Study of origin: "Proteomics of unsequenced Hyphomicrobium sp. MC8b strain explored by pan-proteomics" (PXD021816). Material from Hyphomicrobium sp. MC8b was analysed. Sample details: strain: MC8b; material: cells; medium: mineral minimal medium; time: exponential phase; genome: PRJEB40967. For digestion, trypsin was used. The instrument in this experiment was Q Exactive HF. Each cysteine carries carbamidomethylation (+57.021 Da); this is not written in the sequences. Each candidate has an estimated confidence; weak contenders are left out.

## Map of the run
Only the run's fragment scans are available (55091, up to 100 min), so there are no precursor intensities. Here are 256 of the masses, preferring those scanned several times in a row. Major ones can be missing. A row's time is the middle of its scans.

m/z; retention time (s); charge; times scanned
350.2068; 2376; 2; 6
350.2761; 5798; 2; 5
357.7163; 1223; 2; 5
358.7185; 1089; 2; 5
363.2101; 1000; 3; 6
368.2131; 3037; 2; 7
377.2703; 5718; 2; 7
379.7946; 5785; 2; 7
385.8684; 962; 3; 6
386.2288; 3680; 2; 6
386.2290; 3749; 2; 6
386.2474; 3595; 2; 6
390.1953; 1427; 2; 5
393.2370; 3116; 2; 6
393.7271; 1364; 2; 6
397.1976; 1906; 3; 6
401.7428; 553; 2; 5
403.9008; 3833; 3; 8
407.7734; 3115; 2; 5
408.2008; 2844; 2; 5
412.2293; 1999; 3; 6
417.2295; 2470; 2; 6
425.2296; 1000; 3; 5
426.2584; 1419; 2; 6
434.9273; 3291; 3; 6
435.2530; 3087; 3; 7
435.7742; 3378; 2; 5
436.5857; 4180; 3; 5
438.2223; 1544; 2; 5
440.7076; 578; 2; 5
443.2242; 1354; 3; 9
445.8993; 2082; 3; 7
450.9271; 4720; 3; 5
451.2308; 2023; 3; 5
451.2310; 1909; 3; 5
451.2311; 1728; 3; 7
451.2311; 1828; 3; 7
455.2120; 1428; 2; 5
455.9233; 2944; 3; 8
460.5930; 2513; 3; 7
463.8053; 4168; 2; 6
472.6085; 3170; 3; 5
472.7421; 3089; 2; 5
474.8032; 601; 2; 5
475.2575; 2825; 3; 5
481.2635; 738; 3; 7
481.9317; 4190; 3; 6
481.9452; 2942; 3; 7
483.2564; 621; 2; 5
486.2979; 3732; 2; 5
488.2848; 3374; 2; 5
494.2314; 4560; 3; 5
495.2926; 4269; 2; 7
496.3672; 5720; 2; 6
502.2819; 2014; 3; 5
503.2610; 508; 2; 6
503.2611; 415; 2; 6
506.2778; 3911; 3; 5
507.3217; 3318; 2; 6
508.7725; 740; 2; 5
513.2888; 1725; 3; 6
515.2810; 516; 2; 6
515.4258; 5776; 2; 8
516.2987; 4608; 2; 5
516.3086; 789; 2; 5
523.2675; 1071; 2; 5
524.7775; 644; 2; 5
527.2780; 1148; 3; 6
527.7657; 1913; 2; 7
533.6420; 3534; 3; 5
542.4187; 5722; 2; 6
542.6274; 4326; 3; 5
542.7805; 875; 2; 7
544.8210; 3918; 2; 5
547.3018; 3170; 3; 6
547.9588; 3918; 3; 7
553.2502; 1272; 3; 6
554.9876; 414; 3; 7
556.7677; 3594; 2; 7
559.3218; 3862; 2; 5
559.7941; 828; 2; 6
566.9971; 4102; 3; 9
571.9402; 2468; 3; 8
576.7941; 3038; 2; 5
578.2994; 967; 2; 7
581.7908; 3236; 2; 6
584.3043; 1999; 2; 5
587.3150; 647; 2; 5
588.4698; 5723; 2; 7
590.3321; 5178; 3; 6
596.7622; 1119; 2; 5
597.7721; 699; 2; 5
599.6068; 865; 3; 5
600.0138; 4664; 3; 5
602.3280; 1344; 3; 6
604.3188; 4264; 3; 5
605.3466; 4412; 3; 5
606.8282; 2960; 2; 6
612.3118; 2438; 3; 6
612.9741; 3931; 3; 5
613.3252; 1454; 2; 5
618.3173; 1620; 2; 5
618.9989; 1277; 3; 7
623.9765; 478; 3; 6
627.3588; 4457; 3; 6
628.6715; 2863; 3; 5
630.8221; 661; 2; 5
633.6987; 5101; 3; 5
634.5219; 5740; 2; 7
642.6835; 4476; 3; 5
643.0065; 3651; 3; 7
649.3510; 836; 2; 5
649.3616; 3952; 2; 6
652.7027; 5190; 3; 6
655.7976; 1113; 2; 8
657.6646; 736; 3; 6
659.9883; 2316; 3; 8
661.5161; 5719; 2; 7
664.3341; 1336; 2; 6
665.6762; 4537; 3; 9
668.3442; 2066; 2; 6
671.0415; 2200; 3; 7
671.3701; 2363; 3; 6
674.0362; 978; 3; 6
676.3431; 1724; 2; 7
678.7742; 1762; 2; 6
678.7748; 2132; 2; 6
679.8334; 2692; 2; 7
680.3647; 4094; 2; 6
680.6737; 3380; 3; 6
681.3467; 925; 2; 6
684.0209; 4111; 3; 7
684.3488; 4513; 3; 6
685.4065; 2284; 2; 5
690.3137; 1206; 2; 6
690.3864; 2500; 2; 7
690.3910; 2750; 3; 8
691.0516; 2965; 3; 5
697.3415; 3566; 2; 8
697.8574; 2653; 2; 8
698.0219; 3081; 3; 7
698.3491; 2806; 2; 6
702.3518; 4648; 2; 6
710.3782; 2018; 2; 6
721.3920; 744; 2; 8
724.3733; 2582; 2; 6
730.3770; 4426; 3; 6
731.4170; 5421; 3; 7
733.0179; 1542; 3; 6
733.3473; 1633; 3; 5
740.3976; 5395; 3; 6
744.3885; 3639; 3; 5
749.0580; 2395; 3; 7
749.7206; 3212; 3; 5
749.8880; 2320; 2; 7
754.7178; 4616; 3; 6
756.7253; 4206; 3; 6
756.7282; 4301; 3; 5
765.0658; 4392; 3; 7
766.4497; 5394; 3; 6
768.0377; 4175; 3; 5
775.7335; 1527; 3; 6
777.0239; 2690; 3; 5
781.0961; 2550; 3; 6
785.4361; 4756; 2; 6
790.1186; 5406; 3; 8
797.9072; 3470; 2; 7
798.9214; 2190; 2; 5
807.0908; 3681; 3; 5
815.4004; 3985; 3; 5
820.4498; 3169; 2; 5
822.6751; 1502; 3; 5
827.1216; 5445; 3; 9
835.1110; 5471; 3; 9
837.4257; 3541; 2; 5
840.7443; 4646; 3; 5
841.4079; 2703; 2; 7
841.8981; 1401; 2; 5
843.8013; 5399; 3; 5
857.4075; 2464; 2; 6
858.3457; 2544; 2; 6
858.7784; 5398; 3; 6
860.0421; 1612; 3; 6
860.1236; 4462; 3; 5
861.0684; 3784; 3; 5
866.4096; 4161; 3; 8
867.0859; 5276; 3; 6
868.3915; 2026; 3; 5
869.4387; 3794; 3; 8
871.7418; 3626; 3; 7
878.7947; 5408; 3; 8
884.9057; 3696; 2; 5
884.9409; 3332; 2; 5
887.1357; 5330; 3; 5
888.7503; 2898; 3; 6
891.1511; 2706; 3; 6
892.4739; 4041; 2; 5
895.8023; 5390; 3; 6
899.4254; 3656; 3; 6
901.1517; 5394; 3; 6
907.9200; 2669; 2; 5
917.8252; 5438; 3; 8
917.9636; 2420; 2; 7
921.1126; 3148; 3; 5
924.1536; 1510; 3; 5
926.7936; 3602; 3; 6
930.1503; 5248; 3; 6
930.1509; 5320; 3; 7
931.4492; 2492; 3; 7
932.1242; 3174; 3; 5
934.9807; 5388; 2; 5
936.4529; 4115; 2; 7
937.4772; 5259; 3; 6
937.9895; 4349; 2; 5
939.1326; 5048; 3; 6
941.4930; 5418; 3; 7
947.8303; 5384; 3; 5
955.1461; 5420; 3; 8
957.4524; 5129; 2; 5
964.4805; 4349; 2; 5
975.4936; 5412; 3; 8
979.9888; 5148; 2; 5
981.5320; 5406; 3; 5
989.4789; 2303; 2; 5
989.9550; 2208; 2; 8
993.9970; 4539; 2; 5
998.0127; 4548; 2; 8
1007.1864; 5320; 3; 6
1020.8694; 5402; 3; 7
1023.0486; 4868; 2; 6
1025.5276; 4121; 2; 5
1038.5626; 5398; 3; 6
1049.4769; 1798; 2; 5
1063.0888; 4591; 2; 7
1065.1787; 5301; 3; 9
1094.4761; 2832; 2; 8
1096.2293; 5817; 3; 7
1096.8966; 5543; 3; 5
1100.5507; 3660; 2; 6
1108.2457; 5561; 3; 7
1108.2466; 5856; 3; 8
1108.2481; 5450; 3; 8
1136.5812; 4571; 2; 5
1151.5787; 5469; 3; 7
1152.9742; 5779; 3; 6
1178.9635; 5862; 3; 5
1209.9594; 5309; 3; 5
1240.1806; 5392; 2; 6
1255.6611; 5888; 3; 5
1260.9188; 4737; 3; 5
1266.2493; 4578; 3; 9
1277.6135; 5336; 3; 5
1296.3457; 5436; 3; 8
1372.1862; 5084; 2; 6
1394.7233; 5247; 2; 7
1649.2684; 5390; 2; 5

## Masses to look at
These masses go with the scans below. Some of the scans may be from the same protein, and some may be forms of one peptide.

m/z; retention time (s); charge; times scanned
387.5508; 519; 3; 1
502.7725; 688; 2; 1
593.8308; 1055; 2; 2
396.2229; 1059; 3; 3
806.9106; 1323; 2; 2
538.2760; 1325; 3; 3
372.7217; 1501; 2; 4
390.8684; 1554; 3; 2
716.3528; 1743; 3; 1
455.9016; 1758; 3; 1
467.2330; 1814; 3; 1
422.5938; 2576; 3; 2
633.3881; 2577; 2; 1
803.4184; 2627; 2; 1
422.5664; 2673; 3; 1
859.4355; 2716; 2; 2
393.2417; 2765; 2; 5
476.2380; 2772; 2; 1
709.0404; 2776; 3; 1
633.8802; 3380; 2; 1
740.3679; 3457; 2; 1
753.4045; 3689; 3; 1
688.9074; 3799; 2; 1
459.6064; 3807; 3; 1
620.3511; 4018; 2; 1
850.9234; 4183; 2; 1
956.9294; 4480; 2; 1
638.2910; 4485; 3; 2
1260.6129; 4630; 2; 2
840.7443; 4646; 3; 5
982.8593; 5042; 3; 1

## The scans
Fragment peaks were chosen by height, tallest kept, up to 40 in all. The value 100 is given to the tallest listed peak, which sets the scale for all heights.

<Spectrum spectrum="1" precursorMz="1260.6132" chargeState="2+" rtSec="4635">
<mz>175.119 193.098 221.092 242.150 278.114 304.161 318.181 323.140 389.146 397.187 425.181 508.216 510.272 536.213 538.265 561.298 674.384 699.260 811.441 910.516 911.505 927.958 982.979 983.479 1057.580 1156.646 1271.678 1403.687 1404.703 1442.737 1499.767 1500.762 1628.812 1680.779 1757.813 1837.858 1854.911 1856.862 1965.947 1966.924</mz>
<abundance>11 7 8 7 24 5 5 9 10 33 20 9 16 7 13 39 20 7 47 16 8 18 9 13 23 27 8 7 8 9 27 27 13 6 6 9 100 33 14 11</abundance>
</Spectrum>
Assignment: GYGFIQPEEGGNDVFVHISAVER
Probability: 99%
Lower-ranked matches: none in contention
Protein: Cold-shock DNA-binding protein family (SAMN04488557_2673, A0A1I7NPY7, Hyphomicrobium facile)
Assignments: {"175.119": "y1", "304.161": "y2", "561.298": "y5", "674.384": "y6", "811.441": "y7", "910.516": "y8", "1057.580": "y9", "1156.646": "y10", "1271.678": "y11", "1442.737": "y13", "1499.767": "y14", "1628.812": "y15", "1854.911": "y17", "927.958": "y17++", "221.092": "b2", "278.114": "b3", "425.181": "b4", "538.265": "b5", "1837.858": "y17-NH3", "1965.947": "y18-NH3", "982.979": "y18-H2O++", "983.479": "y18-NH3++", "193.098": "a2", "397.187": "a4", "510.272": "a5", "242.150": "internal-IQ", "318.181": "internal-GFI", "1500.762": "y14 M+1"}

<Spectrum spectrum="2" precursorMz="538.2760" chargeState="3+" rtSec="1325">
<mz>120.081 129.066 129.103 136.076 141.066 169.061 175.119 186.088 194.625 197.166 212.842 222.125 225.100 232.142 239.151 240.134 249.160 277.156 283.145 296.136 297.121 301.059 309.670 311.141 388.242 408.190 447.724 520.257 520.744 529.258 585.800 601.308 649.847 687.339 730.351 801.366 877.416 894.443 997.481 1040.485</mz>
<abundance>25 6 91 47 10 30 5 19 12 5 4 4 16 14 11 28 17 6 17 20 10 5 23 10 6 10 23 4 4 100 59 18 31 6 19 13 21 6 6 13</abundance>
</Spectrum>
Assignment: EGQKIYFETERGR
Probability: 99%
Lower-ranked matches: none in contention
Protein: Cold-shock DNA-binding protein family (SAMN04488557_2673, A0A1I7NPY7, Hyphomicrobium facile)
Assignments: {"175.119": "y1", "232.142": "y2", "388.242": "y3", "194.625": "y3++", "309.670": "y5++", "894.443": "y7", "447.724": "y7++", "529.258": "y8++", "585.800": "y9++", "649.847": "y10++", "601.308": "y5-NH3", "730.351": "y6-NH3", "877.416": "y7-NH3", "1040.485": "y8-NH3", "520.257": "y8-H2O++", "520.744": "y8-NH3++", "169.061": "b2-H2O", "297.121": "b3-H2O", "186.088": "internal-GQ", "249.160": "internal-IY-CO", "277.156": "internal-IY", "283.145": "internal-YF-CO", "311.141": "internal-YF", "120.081": "imm(F)", "136.076": "imm(Y)"}

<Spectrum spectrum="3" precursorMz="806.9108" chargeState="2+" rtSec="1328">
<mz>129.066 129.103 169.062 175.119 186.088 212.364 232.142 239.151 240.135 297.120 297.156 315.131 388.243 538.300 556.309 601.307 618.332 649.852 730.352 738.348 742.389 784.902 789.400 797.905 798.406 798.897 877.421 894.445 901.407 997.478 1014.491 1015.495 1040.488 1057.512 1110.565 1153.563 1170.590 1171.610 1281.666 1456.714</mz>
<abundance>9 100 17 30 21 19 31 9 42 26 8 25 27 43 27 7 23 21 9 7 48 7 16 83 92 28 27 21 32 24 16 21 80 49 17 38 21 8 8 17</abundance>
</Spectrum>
The same neutral mass as scan 2, at another charge and at about the same time. Recurring here: scan 2's y1, y2, y3, y7 and y10++.
Assignment: EGQKIYFETERGR
Probability: 99%
Lower-ranked matches: none in contention
Protein: Cold-shock DNA-binding protein family (SAMN04488557_2673, A0A1I7NPY7, Hyphomicrobium facile)
Assignments: {"175.119": "y1", "232.142": "y2", "388.243": "y3", "618.332": "y5", "894.445": "y7", "1057.512": "y8", "1170.590": "y9", "649.852": "y10++", "742.389": "y12++", "315.131": "b3", "556.309": "b5", "601.307": "y5-NH3", "730.352": "y6-NH3", "877.421": "y7-NH3", "1040.488": "y8-NH3", "1153.563": "y9-NH3", "1281.666": "y10-NH3", "169.062": "b2-H2O", "297.120": "b3-H2O", "538.300": "b5-H2O", "797.905": "prec-H2O++", "798.406": "prec-NH3++", "186.088": "internal-GQ"}

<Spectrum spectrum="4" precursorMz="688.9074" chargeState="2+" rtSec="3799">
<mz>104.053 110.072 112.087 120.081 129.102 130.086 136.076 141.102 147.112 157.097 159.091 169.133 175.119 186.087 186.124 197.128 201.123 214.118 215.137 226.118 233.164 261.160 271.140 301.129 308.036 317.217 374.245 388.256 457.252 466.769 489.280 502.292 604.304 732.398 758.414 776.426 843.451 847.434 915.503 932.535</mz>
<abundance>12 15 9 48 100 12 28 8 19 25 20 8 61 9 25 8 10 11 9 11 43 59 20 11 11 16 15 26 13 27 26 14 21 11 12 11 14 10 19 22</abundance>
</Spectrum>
Assignment: IFLAPVYELRR
Probability: 90%
Lower-ranked matches: none in contention
Assignments: {"175.119": "y1", "932.535": "y7", "466.769": "y7++", "502.292": "y8++", "261.160": "b2", "374.245": "b3", "915.503": "b8-H2O", "233.164": "a2", "112.087": "imm(R-NH3)", "120.081": "imm(F)", "136.076": "imm(Y)"}

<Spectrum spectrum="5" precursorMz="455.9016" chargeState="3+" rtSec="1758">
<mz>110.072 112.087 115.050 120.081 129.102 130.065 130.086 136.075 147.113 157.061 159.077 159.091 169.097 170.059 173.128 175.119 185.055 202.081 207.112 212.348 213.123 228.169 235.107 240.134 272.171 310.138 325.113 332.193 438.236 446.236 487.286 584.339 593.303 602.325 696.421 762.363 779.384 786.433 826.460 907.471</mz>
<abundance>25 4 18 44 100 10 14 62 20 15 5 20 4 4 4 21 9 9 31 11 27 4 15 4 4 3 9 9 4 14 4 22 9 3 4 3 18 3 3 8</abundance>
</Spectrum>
Assignment: SNGTVKWFNGQK
Probability: 99%
Lower-ranked matches: none in contention
Protein: Cold-shock DNA-binding protein family (SAMN04488557_2673, A0A1I7NPY7, Hyphomicrobium facile)
Assignments: {"147.113": "y1", "332.193": "y3", "446.236": "y4", "593.303": "y5", "779.384": "y6", "907.471": "y7", "202.081": "b2", "129.102": "y1-H2O", "130.086": "y1-NH3", "762.363": "y6-NH3", "185.055": "b2-NH3", "120.081": "imm(F)", "159.091": "imm(W)"}

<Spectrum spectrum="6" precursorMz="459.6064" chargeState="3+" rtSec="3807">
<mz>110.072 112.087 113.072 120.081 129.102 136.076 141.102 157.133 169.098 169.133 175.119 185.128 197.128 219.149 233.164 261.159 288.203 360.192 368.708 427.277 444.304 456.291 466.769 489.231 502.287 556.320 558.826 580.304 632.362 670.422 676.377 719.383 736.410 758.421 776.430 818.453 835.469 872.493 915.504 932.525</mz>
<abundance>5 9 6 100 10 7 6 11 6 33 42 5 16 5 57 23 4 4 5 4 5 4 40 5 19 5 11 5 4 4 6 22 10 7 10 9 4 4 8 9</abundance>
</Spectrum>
Same neutral mass as scan 4, at another charge and at about the same time. Shared peaks include that scan's b2, y1, y7, y7++ and y8++.
Assignment: IFLAPVYELRR
Probability: 99%
Lower-ranked matches: none in contention
Assignments: {"175.119": "y1", "444.304": "y3", "736.410": "y5", "368.708": "y5++", "932.525": "y7", "466.769": "y7++", "502.287": "y8++", "558.826": "y9++", "632.362": "y10++", "261.159": "b2", "556.320": "y4-NH3", "719.383": "y5-NH3", "360.192": "y5-NH3++", "818.453": "y6-NH3", "915.504": "b8-H2O", "233.164": "a2", "141.102": "internal-AP-CO", "157.133": "internal-LA-CO", "169.098": "internal-AP", "169.133": "internal-PV-CO", "185.128": "internal-LA", "197.128": "internal-PV", "489.231": "internal-PVYE", "758.421": "internal-PVYELR", "112.087": "imm(R-NH3)", "120.081": "imm(F)", "136.076": "imm(Y)"}

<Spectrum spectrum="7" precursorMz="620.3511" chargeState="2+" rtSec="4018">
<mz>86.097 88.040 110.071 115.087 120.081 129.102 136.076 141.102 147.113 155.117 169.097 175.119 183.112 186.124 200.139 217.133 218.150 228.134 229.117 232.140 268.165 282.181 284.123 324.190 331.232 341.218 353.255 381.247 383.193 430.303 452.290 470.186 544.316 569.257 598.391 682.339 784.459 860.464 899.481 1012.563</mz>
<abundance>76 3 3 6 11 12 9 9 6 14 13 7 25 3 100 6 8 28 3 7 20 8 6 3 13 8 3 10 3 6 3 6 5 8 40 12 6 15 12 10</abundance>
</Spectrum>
Assignment: NLLDADPAVLAK
Probability: 99%
Lower-ranked matches: none in contention
Protein: Histidine triad (HIT) family protein (SAMN04488557_0962, A0A1I7N0R0, Hyphomicrobium facile)
Assignments: {"147.113": "y1", "218.150": "y2", "331.232": "y3", "430.303": "y4", "598.391": "y6", "784.459": "y8", "899.481": "y9", "1012.563": "y10", "228.134": "b2", "341.218": "b3", "129.102": "y1-H2O", "324.190": "b3-NH3", "200.139": "a2", "141.102": "internal-PA-CO", "169.097": "internal-PA", "229.117": "internal-LD", "268.165": "internal-PAV", "284.123": "internal-ADP", "381.247": "internal-PAVL", "383.193": "internal-DPAV", "86.097": "imm(L/I)", "88.040": "imm(D)"}

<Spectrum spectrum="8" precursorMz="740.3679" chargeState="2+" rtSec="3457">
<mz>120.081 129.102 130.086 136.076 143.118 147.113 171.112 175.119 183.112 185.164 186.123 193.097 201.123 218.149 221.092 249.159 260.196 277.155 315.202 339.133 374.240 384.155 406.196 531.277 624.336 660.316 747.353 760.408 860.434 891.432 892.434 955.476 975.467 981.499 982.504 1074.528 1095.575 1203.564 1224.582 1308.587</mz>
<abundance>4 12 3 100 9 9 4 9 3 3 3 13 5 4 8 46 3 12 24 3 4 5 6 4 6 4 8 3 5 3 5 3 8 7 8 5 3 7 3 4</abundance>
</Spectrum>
Assignment: GYYLGSNVSYNLK picked at isotope +2
Probability: 70%
Lower-ranked matches: GYYLGSN[Deamidated]VSYNLK picked at isotope +1 - 15%
Protein: DNA-binding transcriptional regulator, MarR family (SAMN04488557_1931, A0A1I7NF94, Hyphomicrobium facile)
Assignments for the leading candidate: {"147.113": "y1", "260.196": "y2", "374.240": "y3", "624.336": "y5", "981.499": "y9", "221.092": "b2", "384.155": "b3", "129.102": "y1-H2O", "130.086": "y1-NH3", "193.097": "a2", "143.118": "internal-LG-CO", "171.112": "internal-LG", "249.159": "internal-YL-CO", "277.155": "internal-YL", "136.076": "imm(Y)", "982.504": "y9 M+1"}

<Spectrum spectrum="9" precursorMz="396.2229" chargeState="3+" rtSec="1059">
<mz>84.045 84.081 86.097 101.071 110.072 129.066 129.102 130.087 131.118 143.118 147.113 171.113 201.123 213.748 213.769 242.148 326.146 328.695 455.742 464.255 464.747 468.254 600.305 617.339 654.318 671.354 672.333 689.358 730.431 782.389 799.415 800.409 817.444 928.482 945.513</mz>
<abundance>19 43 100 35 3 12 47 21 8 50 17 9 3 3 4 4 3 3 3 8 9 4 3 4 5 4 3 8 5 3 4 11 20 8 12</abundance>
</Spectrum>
Assignment: AGLQSLREGQK
Probability: 99%
Lower-ranked matches: none in contention
Protein: Cold-shock DNA-binding protein family (SAMN04488557_2673, A0A1I7NPY7, Hyphomicrobium facile)
Assignments: {"147.113": "y1", "617.339": "y5", "730.431": "y6", "817.444": "y7", "945.513": "y8", "129.066": "b2", "242.148": "b3", "129.102": "y1-H2O", "130.087": "y1-NH3", "600.305": "y5-NH3", "928.482": "y8-NH3", "464.255": "y8-H2O++", "464.747": "y8-NH3++", "101.071": "a2", "143.118": "internal-GL-CO", "171.113": "internal-GL", "201.123": "internal-SL", "84.045": "imm(E-H2O)", "84.081": "imm(K-NH3)", "86.097": "imm(L/I)"}

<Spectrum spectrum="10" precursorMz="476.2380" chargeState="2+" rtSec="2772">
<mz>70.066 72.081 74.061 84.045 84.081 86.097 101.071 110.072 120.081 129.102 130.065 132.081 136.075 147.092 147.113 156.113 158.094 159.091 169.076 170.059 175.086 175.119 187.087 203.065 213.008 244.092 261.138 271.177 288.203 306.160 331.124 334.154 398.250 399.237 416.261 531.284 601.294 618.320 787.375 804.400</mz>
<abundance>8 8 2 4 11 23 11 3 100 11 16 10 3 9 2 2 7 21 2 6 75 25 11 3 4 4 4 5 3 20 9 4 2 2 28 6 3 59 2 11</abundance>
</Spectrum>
Assignment: FWSDQIR
Probability: 99%
Lower-ranked matches: none in contention
Protein: DNA-binding transcriptional regulator, MarR family (SAMN04488557_1931, A0A1I7NF94, Hyphomicrobium facile)
Assignments: {"175.119": "y1", "288.203": "y2", "416.261": "y3", "531.284": "y4", "618.320": "y5", "804.400": "y6", "334.154": "b2", "158.094": "y1-NH3", "271.177": "y2-NH3", "398.250": "y3-H2O", "399.237": "y3-NH3", "601.294": "y5-NH3", "787.375": "y6-NH3", "306.160": "a2", "203.065": "internal-SD", "244.092": "internal-DQ", "331.124": "internal-SDQ", "84.045": "imm(Q-NH3)", "86.097": "imm(L/I)", "101.071": "imm(Q)", "120.081": "imm(F)", "159.091": "imm(W)"}

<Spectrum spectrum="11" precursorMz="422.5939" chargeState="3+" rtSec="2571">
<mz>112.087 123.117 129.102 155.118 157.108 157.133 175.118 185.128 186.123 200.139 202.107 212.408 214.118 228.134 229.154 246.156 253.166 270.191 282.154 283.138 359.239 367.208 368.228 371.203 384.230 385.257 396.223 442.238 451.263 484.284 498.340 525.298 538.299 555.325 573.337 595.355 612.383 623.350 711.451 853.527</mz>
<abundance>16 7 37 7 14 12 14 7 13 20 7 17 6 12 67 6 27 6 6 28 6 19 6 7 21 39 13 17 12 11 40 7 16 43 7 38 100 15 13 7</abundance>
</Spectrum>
Assignment: NGKIAAVNLRPL
Probability: 99%
Lower-ranked matches: none in contention
Protein: Cold-shock DNA-binding protein family (SAMN04488557_2673, A0A1I7NPY7, Hyphomicrobium facile)
Assignments: {"229.154": "y2", "385.257": "y3", "498.340": "y4", "612.383": "y5", "711.451": "y6", "853.527": "y8", "484.284": "b5", "555.325": "b6", "368.228": "y3-NH3", "595.355": "y5-NH3", "282.154": "b3-H2O", "283.138": "b3-NH3", "396.223": "b4-NH3", "538.299": "b6-NH3", "157.133": "internal-IA-CO", "185.128": "internal-IA", "186.123": "internal-GK", "200.139": "internal-NL-CO", "214.118": "internal-VN", "228.134": "internal-NL", "270.191": "internal-LR", "112.087": "imm(R-NH3)"}

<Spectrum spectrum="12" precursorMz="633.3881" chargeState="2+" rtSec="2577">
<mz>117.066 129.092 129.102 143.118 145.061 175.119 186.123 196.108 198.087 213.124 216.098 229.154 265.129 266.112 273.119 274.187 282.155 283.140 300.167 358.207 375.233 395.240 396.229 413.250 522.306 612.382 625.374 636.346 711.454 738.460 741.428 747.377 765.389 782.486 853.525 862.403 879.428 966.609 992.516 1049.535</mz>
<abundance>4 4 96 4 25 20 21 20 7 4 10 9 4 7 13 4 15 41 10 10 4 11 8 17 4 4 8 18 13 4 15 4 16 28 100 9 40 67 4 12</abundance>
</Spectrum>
The same neutral mass as scan 11, in a different charge state and at about the same time. The peaks in common include that scan's y2, y5, y6 and y8.
Assignment: NGKIAAVNLRPL
Probability: 99%
Lower-ranked matches: none in contention
Protein: Cold-shock DNA-binding protein family (SAMN04488557_2673, A0A1I7NPY7, Hyphomicrobium facile)
Assignments: {"229.154": "y2", "612.382": "y5", "711.454": "y6", "782.486": "y7", "853.525": "y8", "966.609": "y9", "300.167": "b3", "413.250": "b4", "282.155": "b3-H2O", "283.140": "b3-NH3", "395.240": "b4-H2O", "186.123": "internal-GK"}
Probably mixed in: SGAGINENFTVR, 2+, precursor 632.82. Ions: b2 145.061, y1 175.119, b3 216.098, b4 273.119, y2 274.187, y3 375.233, y4 522.306, y5 636.346, y6 765.389, y7 879.428, y8 992.516, y9 1049.535

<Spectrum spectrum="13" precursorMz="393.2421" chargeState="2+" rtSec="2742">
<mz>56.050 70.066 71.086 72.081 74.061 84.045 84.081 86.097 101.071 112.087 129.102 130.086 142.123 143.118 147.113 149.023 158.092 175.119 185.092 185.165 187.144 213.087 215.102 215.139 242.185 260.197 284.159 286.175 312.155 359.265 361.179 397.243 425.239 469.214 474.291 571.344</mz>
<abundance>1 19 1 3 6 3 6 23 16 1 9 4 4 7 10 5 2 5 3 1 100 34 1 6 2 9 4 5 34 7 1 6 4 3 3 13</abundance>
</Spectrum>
Assignment: TLPDVLK
Probability: 99%
Lower-ranked matches: none in contention
Protein: Vitamin B12 transporter (SAMN04488557_1411, A0A1I7N613, Hyphomicrobium facile)
Assignments: {"147.113": "y1", "260.197": "y2", "359.265": "y3", "474.291": "y4", "571.344": "y5", "286.175": "y5++", "215.139": "b2", "129.102": "y1-H2O", "130.086": "y1-NH3", "242.185": "y2-H2O", "74.061": "a1", "187.144": "a2", "185.092": "internal-PD-CO", "213.087": "internal-PD", "215.102": "internal-DV", "312.155": "internal-PDV", "425.239": "internal-LPDV", "70.066": "imm(P)", "72.081": "imm(V)", "84.081": "imm(K-NH3)", "86.097": "imm(L/I)"}

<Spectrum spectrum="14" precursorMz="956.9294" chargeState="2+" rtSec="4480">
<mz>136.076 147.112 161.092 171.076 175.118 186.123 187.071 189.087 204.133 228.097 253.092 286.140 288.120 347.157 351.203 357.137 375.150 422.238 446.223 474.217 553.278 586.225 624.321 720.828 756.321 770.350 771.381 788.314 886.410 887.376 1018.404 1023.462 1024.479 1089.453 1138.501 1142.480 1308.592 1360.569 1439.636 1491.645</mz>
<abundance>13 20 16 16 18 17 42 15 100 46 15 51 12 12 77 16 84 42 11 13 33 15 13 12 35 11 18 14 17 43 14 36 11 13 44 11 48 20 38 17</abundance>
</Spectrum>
Assignment: STGEVMGIDHDFAMAFGK
Probability: 99%
Lower-ranked matches: none in contention
Protein: Carbamoyl phosphate synthase large chain (carB, A0A1I7NWK3, Hyphomicrobium facile)
Assignments: {"147.112": "y1", "204.133": "y2", "351.203": "y3", "422.238": "y4", "553.278": "y5", "624.321": "y6", "771.381": "y7", "886.410": "y8", "1023.462": "y9", "1138.501": "y10", "1308.592": "y12", "1439.636": "y13", "189.087": "b2", "375.150": "b4", "474.217": "b5", "1142.480": "b11", "1360.569": "b13", "186.123": "y2-H2O", "171.076": "b2-H2O", "228.097": "b3-H2O", "357.137": "b4-H2O", "161.092": "a2", "347.157": "a4", "446.223": "a5", "187.071": "internal-GE", "253.092": "internal-DH", "286.140": "internal-GEV", "288.120": "internal-TGE"}

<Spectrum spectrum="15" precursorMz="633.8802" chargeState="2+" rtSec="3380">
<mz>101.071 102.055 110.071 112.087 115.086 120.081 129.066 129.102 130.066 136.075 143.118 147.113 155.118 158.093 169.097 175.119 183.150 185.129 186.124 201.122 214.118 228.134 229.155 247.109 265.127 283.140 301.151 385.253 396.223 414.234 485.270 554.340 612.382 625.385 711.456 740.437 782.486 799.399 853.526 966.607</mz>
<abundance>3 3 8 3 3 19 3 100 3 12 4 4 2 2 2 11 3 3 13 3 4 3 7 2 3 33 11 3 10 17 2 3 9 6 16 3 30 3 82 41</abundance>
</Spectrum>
Against scan 12, the neutral mass is about 0.98 Da heavier. The peaks in common include scan 12's y2, y5, y6, y7, y8 and y9. Shifted by that mass: scan 12's b3 to 301.151, b4 to 414.234.
Assignment: N[Deamidated]GKIAAVNLRPL
Probability: 90%
Lower-ranked matches: none in contention
Protein: Cold-shock DNA-binding protein family (SAMN04488557_2673, A0A1I7NPY7, Hyphomicrobium facile)
Assignments: {"229.155": "y2", "385.253": "y3", "612.382": "y5", "711.456": "y6", "782.486": "y7", "853.526": "y8", "966.607": "y9", "301.151": "b3", "414.234": "b4", "485.270": "b5", "283.140": "b3-H2O", "396.223": "b4-H2O", "185.129": "internal-IA", "186.124": "internal-GK", "214.118": "internal-VN", "228.134": "internal-NL", "112.087": "imm(R-NH3)"}

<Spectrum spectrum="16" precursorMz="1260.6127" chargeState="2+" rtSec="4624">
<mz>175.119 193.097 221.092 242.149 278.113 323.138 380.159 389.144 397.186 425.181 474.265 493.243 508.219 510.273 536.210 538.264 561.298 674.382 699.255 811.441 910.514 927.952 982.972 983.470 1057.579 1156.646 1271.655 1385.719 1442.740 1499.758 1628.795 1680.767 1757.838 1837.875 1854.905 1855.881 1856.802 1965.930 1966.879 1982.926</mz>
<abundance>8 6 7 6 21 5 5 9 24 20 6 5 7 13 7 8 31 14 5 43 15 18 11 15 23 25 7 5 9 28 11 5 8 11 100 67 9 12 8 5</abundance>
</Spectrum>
The same precursor as scan 1 and at about the same time. The peaks in common include scan 1's y8, y9, y10, y13, y14, y15, y17 and y17++.
Assignment: GYGFIQPEEGGNDVFVHISAVER
Probability: 99%
Lower-ranked matches: none in contention
Protein: Cold-shock DNA-binding protein family (SAMN04488557_2673, A0A1I7NPY7, Hyphomicrobium facile)
Assignments: {"175.119": "y1", "474.265": "y4", "561.298": "y5", "674.382": "y6", "811.441": "y7", "910.514": "y8", "1057.579": "y9", "1156.646": "y10", "1385.719": "y12", "1442.740": "y13", "1499.758": "y14", "1628.795": "y15", "1757.838": "y16", "1854.905": "y17", "927.952": "y17++", "221.092": "b2", "278.113": "b3", "425.181": "b4", "538.264": "b5", "1837.875": "y17-NH3", "1965.930": "y18-NH3", "982.972": "y18-H2O++", "983.470": "y18-NH3++", "193.097": "a2", "397.186": "a4", "510.273": "a5", "242.149": "internal-IQ"}

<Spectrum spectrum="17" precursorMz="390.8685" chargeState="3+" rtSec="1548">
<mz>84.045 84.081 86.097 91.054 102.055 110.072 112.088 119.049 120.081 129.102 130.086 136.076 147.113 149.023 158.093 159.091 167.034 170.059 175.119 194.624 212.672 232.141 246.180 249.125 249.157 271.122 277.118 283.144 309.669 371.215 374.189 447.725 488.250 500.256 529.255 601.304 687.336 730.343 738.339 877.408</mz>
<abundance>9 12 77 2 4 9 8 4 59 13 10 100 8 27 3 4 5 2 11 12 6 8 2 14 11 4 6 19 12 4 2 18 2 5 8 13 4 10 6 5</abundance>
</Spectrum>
Relative to scan 2, this peptide measures about 442.22 Da lighter. The peaks in common include scan 2's y1, y2, y3++, y5++, y7++ and y8++.
Assignment: IYFETERGR
Probability: 99%
Lower-ranked matches: none in contention
Protein: Cold-shock DNA-binding protein family (SAMN04488557_2673, A0A1I7NPY7, Hyphomicrobium facile)
Assignments: {"175.119": "y1", "232.141": "y2", "194.624": "y3++", "309.669": "y5++", "374.189": "y6++", "447.725": "y7++", "529.255": "y8++", "158.093": "y1-NH3", "371.215": "y3-NH3", "500.256": "y4-NH3", "601.304": "y5-NH3", "730.343": "y6-NH3", "877.408": "y7-NH3", "249.157": "a2", "249.125": "internal-FE-CO", "277.118": "internal-FE", "84.045": "imm(E-H2O)", "86.097": "imm(L/I)", "102.055": "imm(E)", "112.088": "imm(R-NH3)", "120.081": "imm(F)", "136.076": "imm(Y)"}

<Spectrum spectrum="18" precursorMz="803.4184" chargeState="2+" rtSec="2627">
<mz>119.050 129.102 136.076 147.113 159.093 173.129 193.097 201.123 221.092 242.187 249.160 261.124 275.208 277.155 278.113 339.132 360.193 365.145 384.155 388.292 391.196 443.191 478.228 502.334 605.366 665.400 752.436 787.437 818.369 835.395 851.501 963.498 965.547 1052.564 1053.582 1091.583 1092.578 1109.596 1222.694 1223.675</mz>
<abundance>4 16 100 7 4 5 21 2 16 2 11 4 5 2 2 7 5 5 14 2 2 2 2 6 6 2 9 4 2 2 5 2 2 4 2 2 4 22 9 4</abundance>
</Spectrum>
Assignment: GYYLGSNVSYNLKK
Probability: 99%
Lower-ranked matches: none in contention
Protein: DNA-binding transcriptional regulator, MarR family (SAMN04488557_1931, A0A1I7NF94, Hyphomicrobium facile)
Assignments: {"147.113": "y1", "275.208": "y2", "388.292": "y3", "502.334": "y4", "665.400": "y5", "752.436": "y6", "851.501": "y7", "965.547": "y8", "1052.564": "y9", "1109.596": "y10", "1222.694": "y11", "221.092": "b2", "384.155": "b3", "129.102": "y1-H2O", "1091.583": "y10-H2O", "1092.578": "y10-NH3", "193.097": "a2", "242.187": "internal-LK", "249.160": "internal-YL-CO", "277.155": "internal-YL", "278.113": "internal-YN", "365.145": "internal-SYN", "391.196": "internal-YNL", "478.228": "internal-SYNL", "136.076": "imm(Y)"}

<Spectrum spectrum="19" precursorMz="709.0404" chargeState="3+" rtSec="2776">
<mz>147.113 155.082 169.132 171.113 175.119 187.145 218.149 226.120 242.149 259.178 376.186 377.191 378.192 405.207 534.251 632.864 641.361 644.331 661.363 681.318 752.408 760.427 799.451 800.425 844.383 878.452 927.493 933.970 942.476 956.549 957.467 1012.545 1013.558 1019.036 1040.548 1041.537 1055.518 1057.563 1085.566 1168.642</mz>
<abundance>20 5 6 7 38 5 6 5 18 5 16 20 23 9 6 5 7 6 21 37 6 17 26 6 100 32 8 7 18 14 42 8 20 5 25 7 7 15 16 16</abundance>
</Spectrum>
Assignment: AGLQSLREGQKIYFETER
Probability: 99%
Lower-ranked matches: none in contention
Protein: Cold-shock DNA-binding protein family (SAMN04488557_2673, A0A1I7NPY7, Hyphomicrobium facile)
Assignments: {"175.119": "y1", "405.207": "y3", "534.251": "y4", "681.318": "y5", "844.383": "y6", "957.467": "y7", "1085.566": "y8", "878.452": "y14++", "942.476": "y15++", "242.149": "b3", "1040.548": "b10", "1168.642": "b11", "641.361": "b12++", "933.970": "y15-NH3++", "1012.545": "a10", "171.113": "internal-GL"}

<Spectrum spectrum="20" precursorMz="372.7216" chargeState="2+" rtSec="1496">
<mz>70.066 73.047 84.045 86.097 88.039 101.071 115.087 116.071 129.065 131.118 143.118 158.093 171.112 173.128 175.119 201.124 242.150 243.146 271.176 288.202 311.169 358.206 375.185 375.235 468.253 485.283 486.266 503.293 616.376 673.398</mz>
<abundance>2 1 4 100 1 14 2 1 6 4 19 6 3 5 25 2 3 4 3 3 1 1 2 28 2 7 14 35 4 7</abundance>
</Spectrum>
Against scan 9, the neutral mass is about 442.22 Da lighter. The peaks in common include that scan's b2 and b3. Moved by the same mass: scan 9's y5 to 175.119 (y1 here), y7 to 375.235 (y3 here), y8 to 503.293 (y4 here).
Assignment: AGLQSLR
Probability: 99%
Lower-ranked matches: none in contention
Protein: Cold-shock DNA-binding protein family (SAMN04488557_2673, A0A1I7NPY7, Hyphomicrobium facile)
Assignments: {"175.119": "y1", "288.202": "y2", "375.235": "y3", "503.293": "y4", "616.376": "y5", "673.398": "y6", "129.065": "b2", "242.150": "b3", "158.093": "y1-NH3", "271.176": "y2-NH3", "358.206": "y3-NH3", "485.283": "y4-H2O", "486.266": "y4-NH3", "243.146": "y4-H2O++", "101.071": "a2", "143.118": "internal-GL-CO", "171.112": "internal-GL", "173.128": "internal-SL-CO", "201.124": "internal-SL", "84.045": "imm(Q-NH3)", "86.097": "imm(L/I)"}

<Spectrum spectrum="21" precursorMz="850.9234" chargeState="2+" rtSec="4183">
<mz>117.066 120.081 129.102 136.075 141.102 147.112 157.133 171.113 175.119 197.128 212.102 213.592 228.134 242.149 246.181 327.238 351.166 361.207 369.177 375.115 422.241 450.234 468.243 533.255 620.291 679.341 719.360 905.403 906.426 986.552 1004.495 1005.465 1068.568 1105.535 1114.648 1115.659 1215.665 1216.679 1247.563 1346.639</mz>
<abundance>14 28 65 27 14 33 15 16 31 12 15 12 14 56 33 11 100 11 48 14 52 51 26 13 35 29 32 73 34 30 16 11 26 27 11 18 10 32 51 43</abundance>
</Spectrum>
Assignment: [Gln->pyro-Glu]-QLGSVQTVGEVSGDDVK
Probability: 99%
Lower-ranked matches: none in contention
Protein: a variant or close relative of DNA-binding transcriptional regulator, MarR family (SAMN04488557_1931, A0A1I7NF94, Hyphomicrobium facile)
Assignments: {"147.112": "y1", "246.181": "y2", "361.207": "y3", "533.255": "y5", "620.291": "y6", "719.360": "y7", "905.403": "y9", "1004.495": "y10", "1105.535": "y11", "369.177": "b4", "468.243": "b5", "129.102": "y1-H2O", "351.166": "b4-H2O", "450.234": "b5-H2O", "679.341": "b7-H2O", "197.128": "a2", "171.113": "internal-LG", "228.134": "internal-VQ", "375.115": "internal-SGDD"}

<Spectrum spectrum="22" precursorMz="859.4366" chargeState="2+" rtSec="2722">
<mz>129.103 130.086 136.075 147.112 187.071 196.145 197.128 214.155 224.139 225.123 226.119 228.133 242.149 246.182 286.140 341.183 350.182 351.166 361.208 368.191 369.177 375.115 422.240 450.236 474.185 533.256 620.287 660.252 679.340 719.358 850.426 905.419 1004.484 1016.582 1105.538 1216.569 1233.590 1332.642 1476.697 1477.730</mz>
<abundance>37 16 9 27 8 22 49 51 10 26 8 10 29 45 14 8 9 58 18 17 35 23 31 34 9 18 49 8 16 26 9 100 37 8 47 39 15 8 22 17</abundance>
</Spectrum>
Relative to scan 21, this peptide measures about 17.03 Da heavier. Shared peaks include that scan's y2, y3, y5, y6, y7, y9, y10 and y11.
Assignment: QLGSVQTVGEVSGDDVK
Probability: 99%
Lower-ranked matches: none in contention
Protein: a variant or close relative of DNA-binding transcriptional regulator, MarR family (SAMN04488557_1931, A0A1I7NF94, Hyphomicrobium facile)
Assignments: {"147.112": "y1", "246.182": "y2", "361.208": "y3", "533.256": "y5", "620.287": "y6", "719.358": "y7", "905.419": "y9", "1004.484": "y10", "1105.538": "y11", "1233.590": "y12", "1332.642": "y13", "1476.697": "y15", "242.149": "b2", "129.103": "y1-H2O", "130.086": "y1-NH3", "1216.569": "y12-NH3", "224.139": "b2-H2O", "225.123": "b2-NH3", "368.191": "b4-H2O", "369.177": "b4-NH3", "214.155": "a2", "850.426": "prec-H2O++", "187.071": "internal-GE", "228.133": "internal-VQ", "286.140": "internal-VGE", "375.115": "internal-SGDD"}

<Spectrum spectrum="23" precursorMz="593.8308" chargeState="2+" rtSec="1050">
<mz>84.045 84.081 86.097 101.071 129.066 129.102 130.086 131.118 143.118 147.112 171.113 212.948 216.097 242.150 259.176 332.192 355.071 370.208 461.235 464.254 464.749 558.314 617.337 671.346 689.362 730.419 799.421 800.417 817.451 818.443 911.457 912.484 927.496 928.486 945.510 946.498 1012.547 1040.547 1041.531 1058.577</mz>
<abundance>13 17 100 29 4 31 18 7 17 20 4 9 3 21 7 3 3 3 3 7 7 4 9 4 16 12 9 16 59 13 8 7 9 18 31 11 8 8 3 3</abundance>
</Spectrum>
The same neutral mass as scan 9, in a different charge state and at about the same time. Shared peaks include scan 9's b2, b3, y1, y5, y6, y7 and y8.
Assignment: AGLQSLREGQK
Probability: 99%
Lower-ranked matches: none in contention
Protein: Cold-shock DNA-binding protein family (SAMN04488557_2673, A0A1I7NPY7, Hyphomicrobium facile)
Assignments: {"147.112": "y1", "332.192": "y3", "461.235": "y4", "617.337": "y5", "730.419": "y6", "817.451": "y7", "945.510": "y8", "558.314": "y10++", "129.066": "b2", "242.150": "b3", "370.208": "b4", "912.484": "b9", "1040.547": "b10", "129.102": "y1-H2O", "130.086": "y1-NH3", "800.417": "y7-NH3", "927.496": "y8-H2O", "928.486": "y8-NH3", "464.254": "y8-H2O++", "464.749": "y8-NH3++", "101.071": "a2", "1012.547": "a10", "143.118": "internal-GL-CO", "171.113": "internal-GL", "216.097": "internal-QS", "84.045": "imm(E-H2O)", "84.081": "imm(K-NH3)", "86.097": "imm(L/I)"}

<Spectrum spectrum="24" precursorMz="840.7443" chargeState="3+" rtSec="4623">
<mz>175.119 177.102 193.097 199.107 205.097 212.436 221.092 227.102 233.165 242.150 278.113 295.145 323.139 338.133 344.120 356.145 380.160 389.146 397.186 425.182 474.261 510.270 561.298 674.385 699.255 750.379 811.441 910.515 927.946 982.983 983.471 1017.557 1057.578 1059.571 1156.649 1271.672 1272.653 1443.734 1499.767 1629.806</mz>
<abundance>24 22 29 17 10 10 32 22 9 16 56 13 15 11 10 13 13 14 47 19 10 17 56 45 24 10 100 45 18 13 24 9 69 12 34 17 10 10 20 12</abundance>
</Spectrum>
Same neutral mass as scan 16, at another charge and at about the same time. The peaks in common include that scan's y5, y6, y7, y8, y9, y10, y14 and y17++.
Assignment: GYGFIQPEEGGNDVFVHISAVER
Probability: 99%
Lower-ranked matches: none in contention
Protein: Cold-shock DNA-binding protein family (SAMN04488557_2673, A0A1I7NPY7, Hyphomicrobium facile)
Assignments: {"175.119": "y1", "474.261": "y4", "561.298": "y5", "674.385": "y6", "811.441": "y7", "910.515": "y8", "1057.578": "y9", "1156.649": "y10", "1271.672": "y11", "1499.767": "y14", "750.379": "y14++", "927.946": "y17++", "221.092": "b2", "278.113": "b3", "425.182": "b4", "982.983": "y18-H2O++", "983.471": "y18-NH3++", "193.097": "a2", "397.186": "a4", "177.102": "internal-GF-CO", "199.107": "internal-PE-CO", "205.097": "internal-GF", "227.102": "internal-PE", "242.150": "internal-IQ", "338.133": "internal-PEE-H2O", "344.120": "internal-GGND", "356.145": "internal-PEE"}

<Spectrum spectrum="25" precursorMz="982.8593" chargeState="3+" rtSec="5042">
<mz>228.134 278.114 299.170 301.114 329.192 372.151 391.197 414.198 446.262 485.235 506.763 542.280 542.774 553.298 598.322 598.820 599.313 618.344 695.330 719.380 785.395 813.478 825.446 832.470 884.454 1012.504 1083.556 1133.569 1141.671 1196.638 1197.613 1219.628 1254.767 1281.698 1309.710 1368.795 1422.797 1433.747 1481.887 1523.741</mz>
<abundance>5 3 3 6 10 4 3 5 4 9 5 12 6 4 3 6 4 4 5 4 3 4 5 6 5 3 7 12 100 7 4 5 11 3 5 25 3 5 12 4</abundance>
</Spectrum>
Assignment: RGGAELNSVQALLLYNIGESELTAGELK picked at isotope +1
Probability: 90%
Lower-ranked matches: none in contention
Protein: DNA-binding transcriptional regulator, MarR family (SAMN04488557_1931, A0A1I7NF94, Hyphomicrobium facile)
Assignments: {"446.262": "y4", "618.344": "y6", "1133.569": "y11", "1523.741": "y14", "785.395": "b8", "884.454": "b9", "1012.504": "b10", "506.763": "b10++", "1083.556": "b11", "542.280": "b11++", "1196.638": "b12", "598.820": "b12++", "1309.710": "b13", "1422.797": "b14", "299.170": "internal-VQA", "391.197": "internal-LYN", "414.198": "internal-NIGE"}

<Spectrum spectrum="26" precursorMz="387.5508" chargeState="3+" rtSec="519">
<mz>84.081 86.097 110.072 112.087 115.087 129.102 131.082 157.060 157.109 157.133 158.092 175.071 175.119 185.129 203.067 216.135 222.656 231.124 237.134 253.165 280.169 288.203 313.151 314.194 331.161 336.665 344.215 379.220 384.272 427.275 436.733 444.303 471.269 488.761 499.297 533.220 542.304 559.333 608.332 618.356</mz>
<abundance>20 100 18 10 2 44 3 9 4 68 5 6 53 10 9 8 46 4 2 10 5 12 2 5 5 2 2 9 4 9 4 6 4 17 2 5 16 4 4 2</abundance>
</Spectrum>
Assignment: ALSDSKDIRR
Probability: 99%
Lower-ranked matches: none in contention
Protein: Carbamoyl phosphate synthase large chain (carB, A0A1I7NWK3, Hyphomicrobium facile)
Assignments: {"175.119": "y1", "444.303": "y3", "222.656": "y3++", "559.333": "y4", "280.169": "y4++", "344.215": "y5++", "488.761": "y8++", "185.129": "b2", "157.109": "y1-H2O", "158.092": "y1-NH3", "314.194": "y2-NH3", "427.275": "y3-NH3", "542.304": "y4-NH3", "379.220": "y6-NH3++", "436.733": "y7-NH3++", "157.133": "a2", "175.071": "internal-SD-CO", "203.067": "internal-SD", "216.135": "internal-SK", "313.151": "internal-DSK-H2O", "331.161": "internal-DSK", "84.081": "imm(K-NH3)", "86.097": "imm(L/I)", "112.087": "imm(R-NH3)"}

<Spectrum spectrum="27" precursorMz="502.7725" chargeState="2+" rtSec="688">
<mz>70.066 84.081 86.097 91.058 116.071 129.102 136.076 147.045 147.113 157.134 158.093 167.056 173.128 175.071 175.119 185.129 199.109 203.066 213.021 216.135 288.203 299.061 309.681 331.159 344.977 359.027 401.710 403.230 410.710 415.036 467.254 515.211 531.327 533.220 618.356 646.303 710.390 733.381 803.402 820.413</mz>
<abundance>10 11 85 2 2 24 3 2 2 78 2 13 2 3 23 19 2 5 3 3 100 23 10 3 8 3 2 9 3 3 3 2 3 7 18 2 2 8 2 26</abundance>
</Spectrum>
Against scan 26, this peptide measures about 156.10 Da lighter. The peaks in common include scan 26's b2 and y1. Shifted by that mass, divided by the ion's charge: scan 26's y3 to 288.203 (y2 here), y4 to 403.230 (y3 here), y8++ to 410.710 (y7++ here).
Assignment: ALSDSKDIR
Probability: 99%
Lower-ranked matches: none in contention
Protein: Carbamoyl phosphate synthase large chain (carB, A0A1I7NWK3, Hyphomicrobium facile)
Assignments: {"175.119": "y1", "288.203": "y2", "403.230": "y3", "531.327": "y4", "618.356": "y5", "309.681": "y5++", "733.381": "y6", "820.413": "y7", "410.710": "y7++", "467.254": "y8++", "185.129": "b2", "158.093": "y1-NH3", "401.710": "y7-H2O++", "157.134": "a2", "175.071": "internal-SD-CO", "203.066": "internal-SD", "216.135": "internal-SK", "331.159": "internal-DSK", "84.081": "imm(K-NH3)", "86.097": "imm(L/I)"}

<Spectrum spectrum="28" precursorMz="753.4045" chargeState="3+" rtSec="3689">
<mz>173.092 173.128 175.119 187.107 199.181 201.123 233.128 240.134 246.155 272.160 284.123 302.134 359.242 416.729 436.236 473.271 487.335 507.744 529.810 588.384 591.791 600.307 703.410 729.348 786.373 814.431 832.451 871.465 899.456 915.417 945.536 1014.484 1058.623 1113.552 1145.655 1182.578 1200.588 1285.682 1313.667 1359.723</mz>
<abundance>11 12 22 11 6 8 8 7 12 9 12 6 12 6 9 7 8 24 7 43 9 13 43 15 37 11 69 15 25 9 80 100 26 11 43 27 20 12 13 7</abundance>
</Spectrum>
Assignment: VQRTDEGIDISLLEDSKLAR
Probability: 90%
Lower-ranked matches: none in contention
Assignments: {"175.119": "y1", "246.155": "y2", "359.242": "y3", "487.335": "y4", "600.307": "b5", "729.348": "b6", "786.373": "b7", "899.456": "b8", "1014.484": "b9", "507.744": "b9++", "871.465": "a8"}

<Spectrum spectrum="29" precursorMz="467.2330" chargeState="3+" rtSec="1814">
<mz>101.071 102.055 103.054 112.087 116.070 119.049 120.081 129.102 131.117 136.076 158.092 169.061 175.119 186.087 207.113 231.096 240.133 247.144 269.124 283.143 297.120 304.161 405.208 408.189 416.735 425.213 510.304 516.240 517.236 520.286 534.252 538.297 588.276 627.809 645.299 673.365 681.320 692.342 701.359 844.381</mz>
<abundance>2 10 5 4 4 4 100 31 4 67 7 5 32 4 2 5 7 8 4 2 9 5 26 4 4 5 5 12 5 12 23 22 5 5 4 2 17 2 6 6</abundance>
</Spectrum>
Compared with scan 3, the neutral mass is about 213.13 Da lighter. Recurring here: that scan's y1. Shifted by that mass: scan 3's y5 to 405.208 (y3 here), y7 to 681.320 (y5 here), y8 to 844.381 (y6 here).
Assignment: EGQKIYFETER
Probability: 99%
Lower-ranked matches: none in contention
Protein: Cold-shock DNA-binding protein family (SAMN04488557_2673, A0A1I7NPY7, Hyphomicrobium facile)
Assignments: {"175.119": "y1", "304.161": "y2", "405.208": "y3", "534.252": "y4", "681.320": "y5", "844.381": "y6", "158.092": "y1-NH3", "516.240": "y4-H2O", "169.061": "b2-H2O", "297.120": "b3-H2O", "425.213": "b4-H2O", "538.297": "b5-H2O", "701.359": "b6-H2O", "102.055": "a1", "186.087": "internal-GQ", "231.096": "internal-ET", "101.071": "imm(Q)", "112.087": "imm(R-NH3)", "120.081": "imm(F)", "136.076": "imm(Y)"}

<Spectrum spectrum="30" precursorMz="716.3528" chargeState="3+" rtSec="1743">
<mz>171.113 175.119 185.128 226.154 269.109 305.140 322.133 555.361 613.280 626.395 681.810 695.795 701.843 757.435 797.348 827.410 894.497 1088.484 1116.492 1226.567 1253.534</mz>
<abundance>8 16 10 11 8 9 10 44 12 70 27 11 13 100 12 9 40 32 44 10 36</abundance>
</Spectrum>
Assignment: GIRFESHCEHHMAPIIGR
Probability: 90%
Lower-ranked matches: none in contention
Protein: GTP cyclohydrolase 1 (folE, A0A1I7MVL9, Hyphomicrobium facile)
Assignments: {"175.119": "y1", "555.361": "y5", "626.395": "y6", "757.435": "y7", "894.497": "y8", "171.113": "b2", "827.410": "b7", "1116.492": "b9", "1253.534": "b10", "695.795": "b11++", "1088.484": "a9"}

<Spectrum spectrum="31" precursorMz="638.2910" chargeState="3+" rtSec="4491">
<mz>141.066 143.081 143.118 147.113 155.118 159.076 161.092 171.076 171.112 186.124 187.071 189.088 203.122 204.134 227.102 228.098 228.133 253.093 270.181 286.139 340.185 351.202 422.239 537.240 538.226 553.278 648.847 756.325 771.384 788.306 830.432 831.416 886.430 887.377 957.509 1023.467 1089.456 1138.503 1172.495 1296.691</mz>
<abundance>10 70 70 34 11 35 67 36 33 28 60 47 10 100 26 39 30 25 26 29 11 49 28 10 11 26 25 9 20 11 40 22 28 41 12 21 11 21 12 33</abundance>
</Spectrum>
The same neutral mass as scan 14, at another charge and at about the same time. The peaks in common include that scan's y1, y2, y3, y4, y5, y7, y9 and y10.
Assignment: STGEVMGIDHDFAMAFGK
Probability: 99%
Lower-ranked matches: none in contention
Protein: Carbamoyl phosphate synthase large chain (carB, A0A1I7NWK3, Hyphomicrobium facile)
Assignments: {"147.113": "y1", "204.134": "y2", "351.202": "y3", "422.239": "y4", "553.278": "y5", "771.384": "y7", "1023.467": "y9", "1138.503": "y10", "189.088": "b2", "186.124": "y2-H2O", "171.076": "b2-H2O", "228.098": "b3-H2O", "161.092": "a2", "141.066": "internal-TG-H2O", "143.118": "internal-GI-CO", "159.076": "internal-TG", "171.112": "internal-GI", "187.071": "internal-GE", "253.093": "internal-DH", "286.139": "internal-GEV"}

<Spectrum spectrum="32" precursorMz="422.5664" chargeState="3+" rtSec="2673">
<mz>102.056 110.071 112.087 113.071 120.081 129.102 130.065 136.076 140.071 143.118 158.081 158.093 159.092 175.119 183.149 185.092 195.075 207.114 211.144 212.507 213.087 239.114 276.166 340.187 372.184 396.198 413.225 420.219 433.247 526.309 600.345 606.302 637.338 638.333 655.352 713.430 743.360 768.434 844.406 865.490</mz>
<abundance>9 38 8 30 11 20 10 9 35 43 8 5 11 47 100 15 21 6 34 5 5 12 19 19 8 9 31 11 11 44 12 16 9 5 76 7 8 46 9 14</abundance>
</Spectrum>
Assignment: ETGLPLEIHTR
Probability: 99%
Lower-ranked matches: none in contention
Protein: TatD DNase family protein (SAMN04488557_3975, A0A1I7NWC4, Hyphomicrobium facile)
Assignments: {"175.119": "y1", "276.166": "y2", "413.225": "y3", "207.114": "y3++", "526.309": "y4", "655.352": "y5", "768.434": "y6", "865.490": "y7", "433.247": "y7++", "158.093": "y1-NH3", "396.198": "y3-NH3", "637.338": "y5-H2O", "213.087": "b2-H2O", "102.056": "a1", "183.149": "internal-LP-CO", "211.144": "internal-LP", "239.114": "internal-HT", "340.187": "internal-PLE", "110.071": "imm(H)", "112.087": "imm(R-NH3)"}

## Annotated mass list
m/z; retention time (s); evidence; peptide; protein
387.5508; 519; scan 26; ALSDSKDIRR; carB
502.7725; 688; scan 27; ALSDSKDIR; carB
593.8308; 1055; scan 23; AGLQSLREGQK; Cold-shock DNA-binding protein family (A0A1I7NPY7)
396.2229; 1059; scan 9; AGLQSLREGQK; Cold-shock DNA-binding protein family (A0A1I7NPY7)
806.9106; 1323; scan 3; EGQKIYFETERGR; Cold-shock DNA-binding protein family (A0A1I7NPY7)
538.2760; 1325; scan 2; EGQKIYFETERGR; Cold-shock DNA-binding protein family (A0A1I7NPY7)
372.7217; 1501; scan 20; AGLQSLR; Cold-shock DNA-binding protein family (A0A1I7NPY7)
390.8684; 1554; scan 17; IYFETERGR; Cold-shock DNA-binding protein family (A0A1I7NPY7)
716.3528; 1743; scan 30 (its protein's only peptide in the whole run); GIRFESHCEHHMAPIIGR; folE (rests on one peptide)
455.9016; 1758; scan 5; SNGTVKWFNGQK; Cold-shock DNA-binding protein family (A0A1I7NPY7)
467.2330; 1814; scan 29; EGQKIYFETER; Cold-shock DNA-binding protein family (A0A1I7NPY7)
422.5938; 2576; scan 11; NGKIAAVNLRPL; Cold-shock DNA-binding protein family (A0A1I7NPY7)
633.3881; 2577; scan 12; NGKIAAVNLRPL; Cold-shock DNA-binding protein family (A0A1I7NPY7)
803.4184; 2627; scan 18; GYYLGSNVSYNLKK; DNA-binding transcriptional regulator, MarR family (A0A1I7NF94)
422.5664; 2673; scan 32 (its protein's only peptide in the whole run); ETGLPLEIHTR; TatD DNase family protein (A0A1I7NWC4) (rests on one peptide)
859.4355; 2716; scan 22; QLGSVQTVGEVSGDDVK; a variant or close relative of DNA-binding transcriptional regulator, MarR family (A0A1I7NF94)
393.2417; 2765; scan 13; TLPDVLK; Vitamin B12 transporter (A0A1I7N613)
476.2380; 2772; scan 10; FWSDQIR; DNA-binding transcriptional regulator, MarR family (A0A1I7NF94)
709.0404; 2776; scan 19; AGLQSLREGQKIYFETER; Cold-shock DNA-binding protein family (A0A1I7NPY7)
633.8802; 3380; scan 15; N[Deamidated]GKIAAVNLRPL; Cold-shock DNA-binding protein family (A0A1I7NPY7)
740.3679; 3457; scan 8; GYYLGSNVSYNLK picked at isotope +2 (uncertain); DNA-binding transcriptional regulator, MarR family (A0A1I7NF94)
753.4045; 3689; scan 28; VQRTDEGIDISLLEDSKLAR; -
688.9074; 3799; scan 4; IFLAPVYELRR; -
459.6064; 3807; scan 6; IFLAPVYELRR; -
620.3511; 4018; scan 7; NLLDADPAVLAK; Histidine triad (HIT) family protein (A0A1I7N0R0)
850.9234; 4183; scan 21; [Gln->pyro-Glu]-QLGSVQTVGEVSGDDVK; a variant or close relative of DNA-binding transcriptional regulator, MarR family (A0A1I7NF94)
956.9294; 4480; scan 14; STGEVMGIDHDFAMAFGK; carB
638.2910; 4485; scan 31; STGEVMGIDHDFAMAFGK; carB
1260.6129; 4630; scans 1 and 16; GYGFIQPEEGGNDVFVHISAVER; Cold-shock DNA-binding protein family (A0A1I7NPY7)
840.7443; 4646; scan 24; GYGFIQPEEGGNDVFVHISAVER; Cold-shock DNA-binding protein family (A0A1I7NPY7)
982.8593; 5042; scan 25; RGGAELNSVQALLLYNIGESELTAGELK picked at isotope +1; DNA-binding transcriptional regulator, MarR family (A0A1I7NF94)

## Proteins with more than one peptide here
- Scans 1, 2, 3, 5, 9, 11, 12, 15, 16, 17, 19, 20, 23, 24 and 29: 9 peptides of Cold-shock DNA-binding protein family (SAMN04488557_2673, A0A1I7NPY7, Hyphomicrobium facile). These scans cover residues 2-68 of its 68 residues.
- Scans 8, 10, 18, 21, 22 and 25: 5 peptides of DNA-binding transcriptional regulator, MarR family (SAMN04488557_1931, A0A1I7NF94, Hyphomicrobium facile) or of its close relatives.
- Scans 14, 26, 27 and 31: 3 peptides of Carbamoyl phosphate synthase large chain (carB, A0A1I7NWK3, Hyphomicrobium facile). These scans cover residues 931-948 and 1040-1049 of its 1091 residues.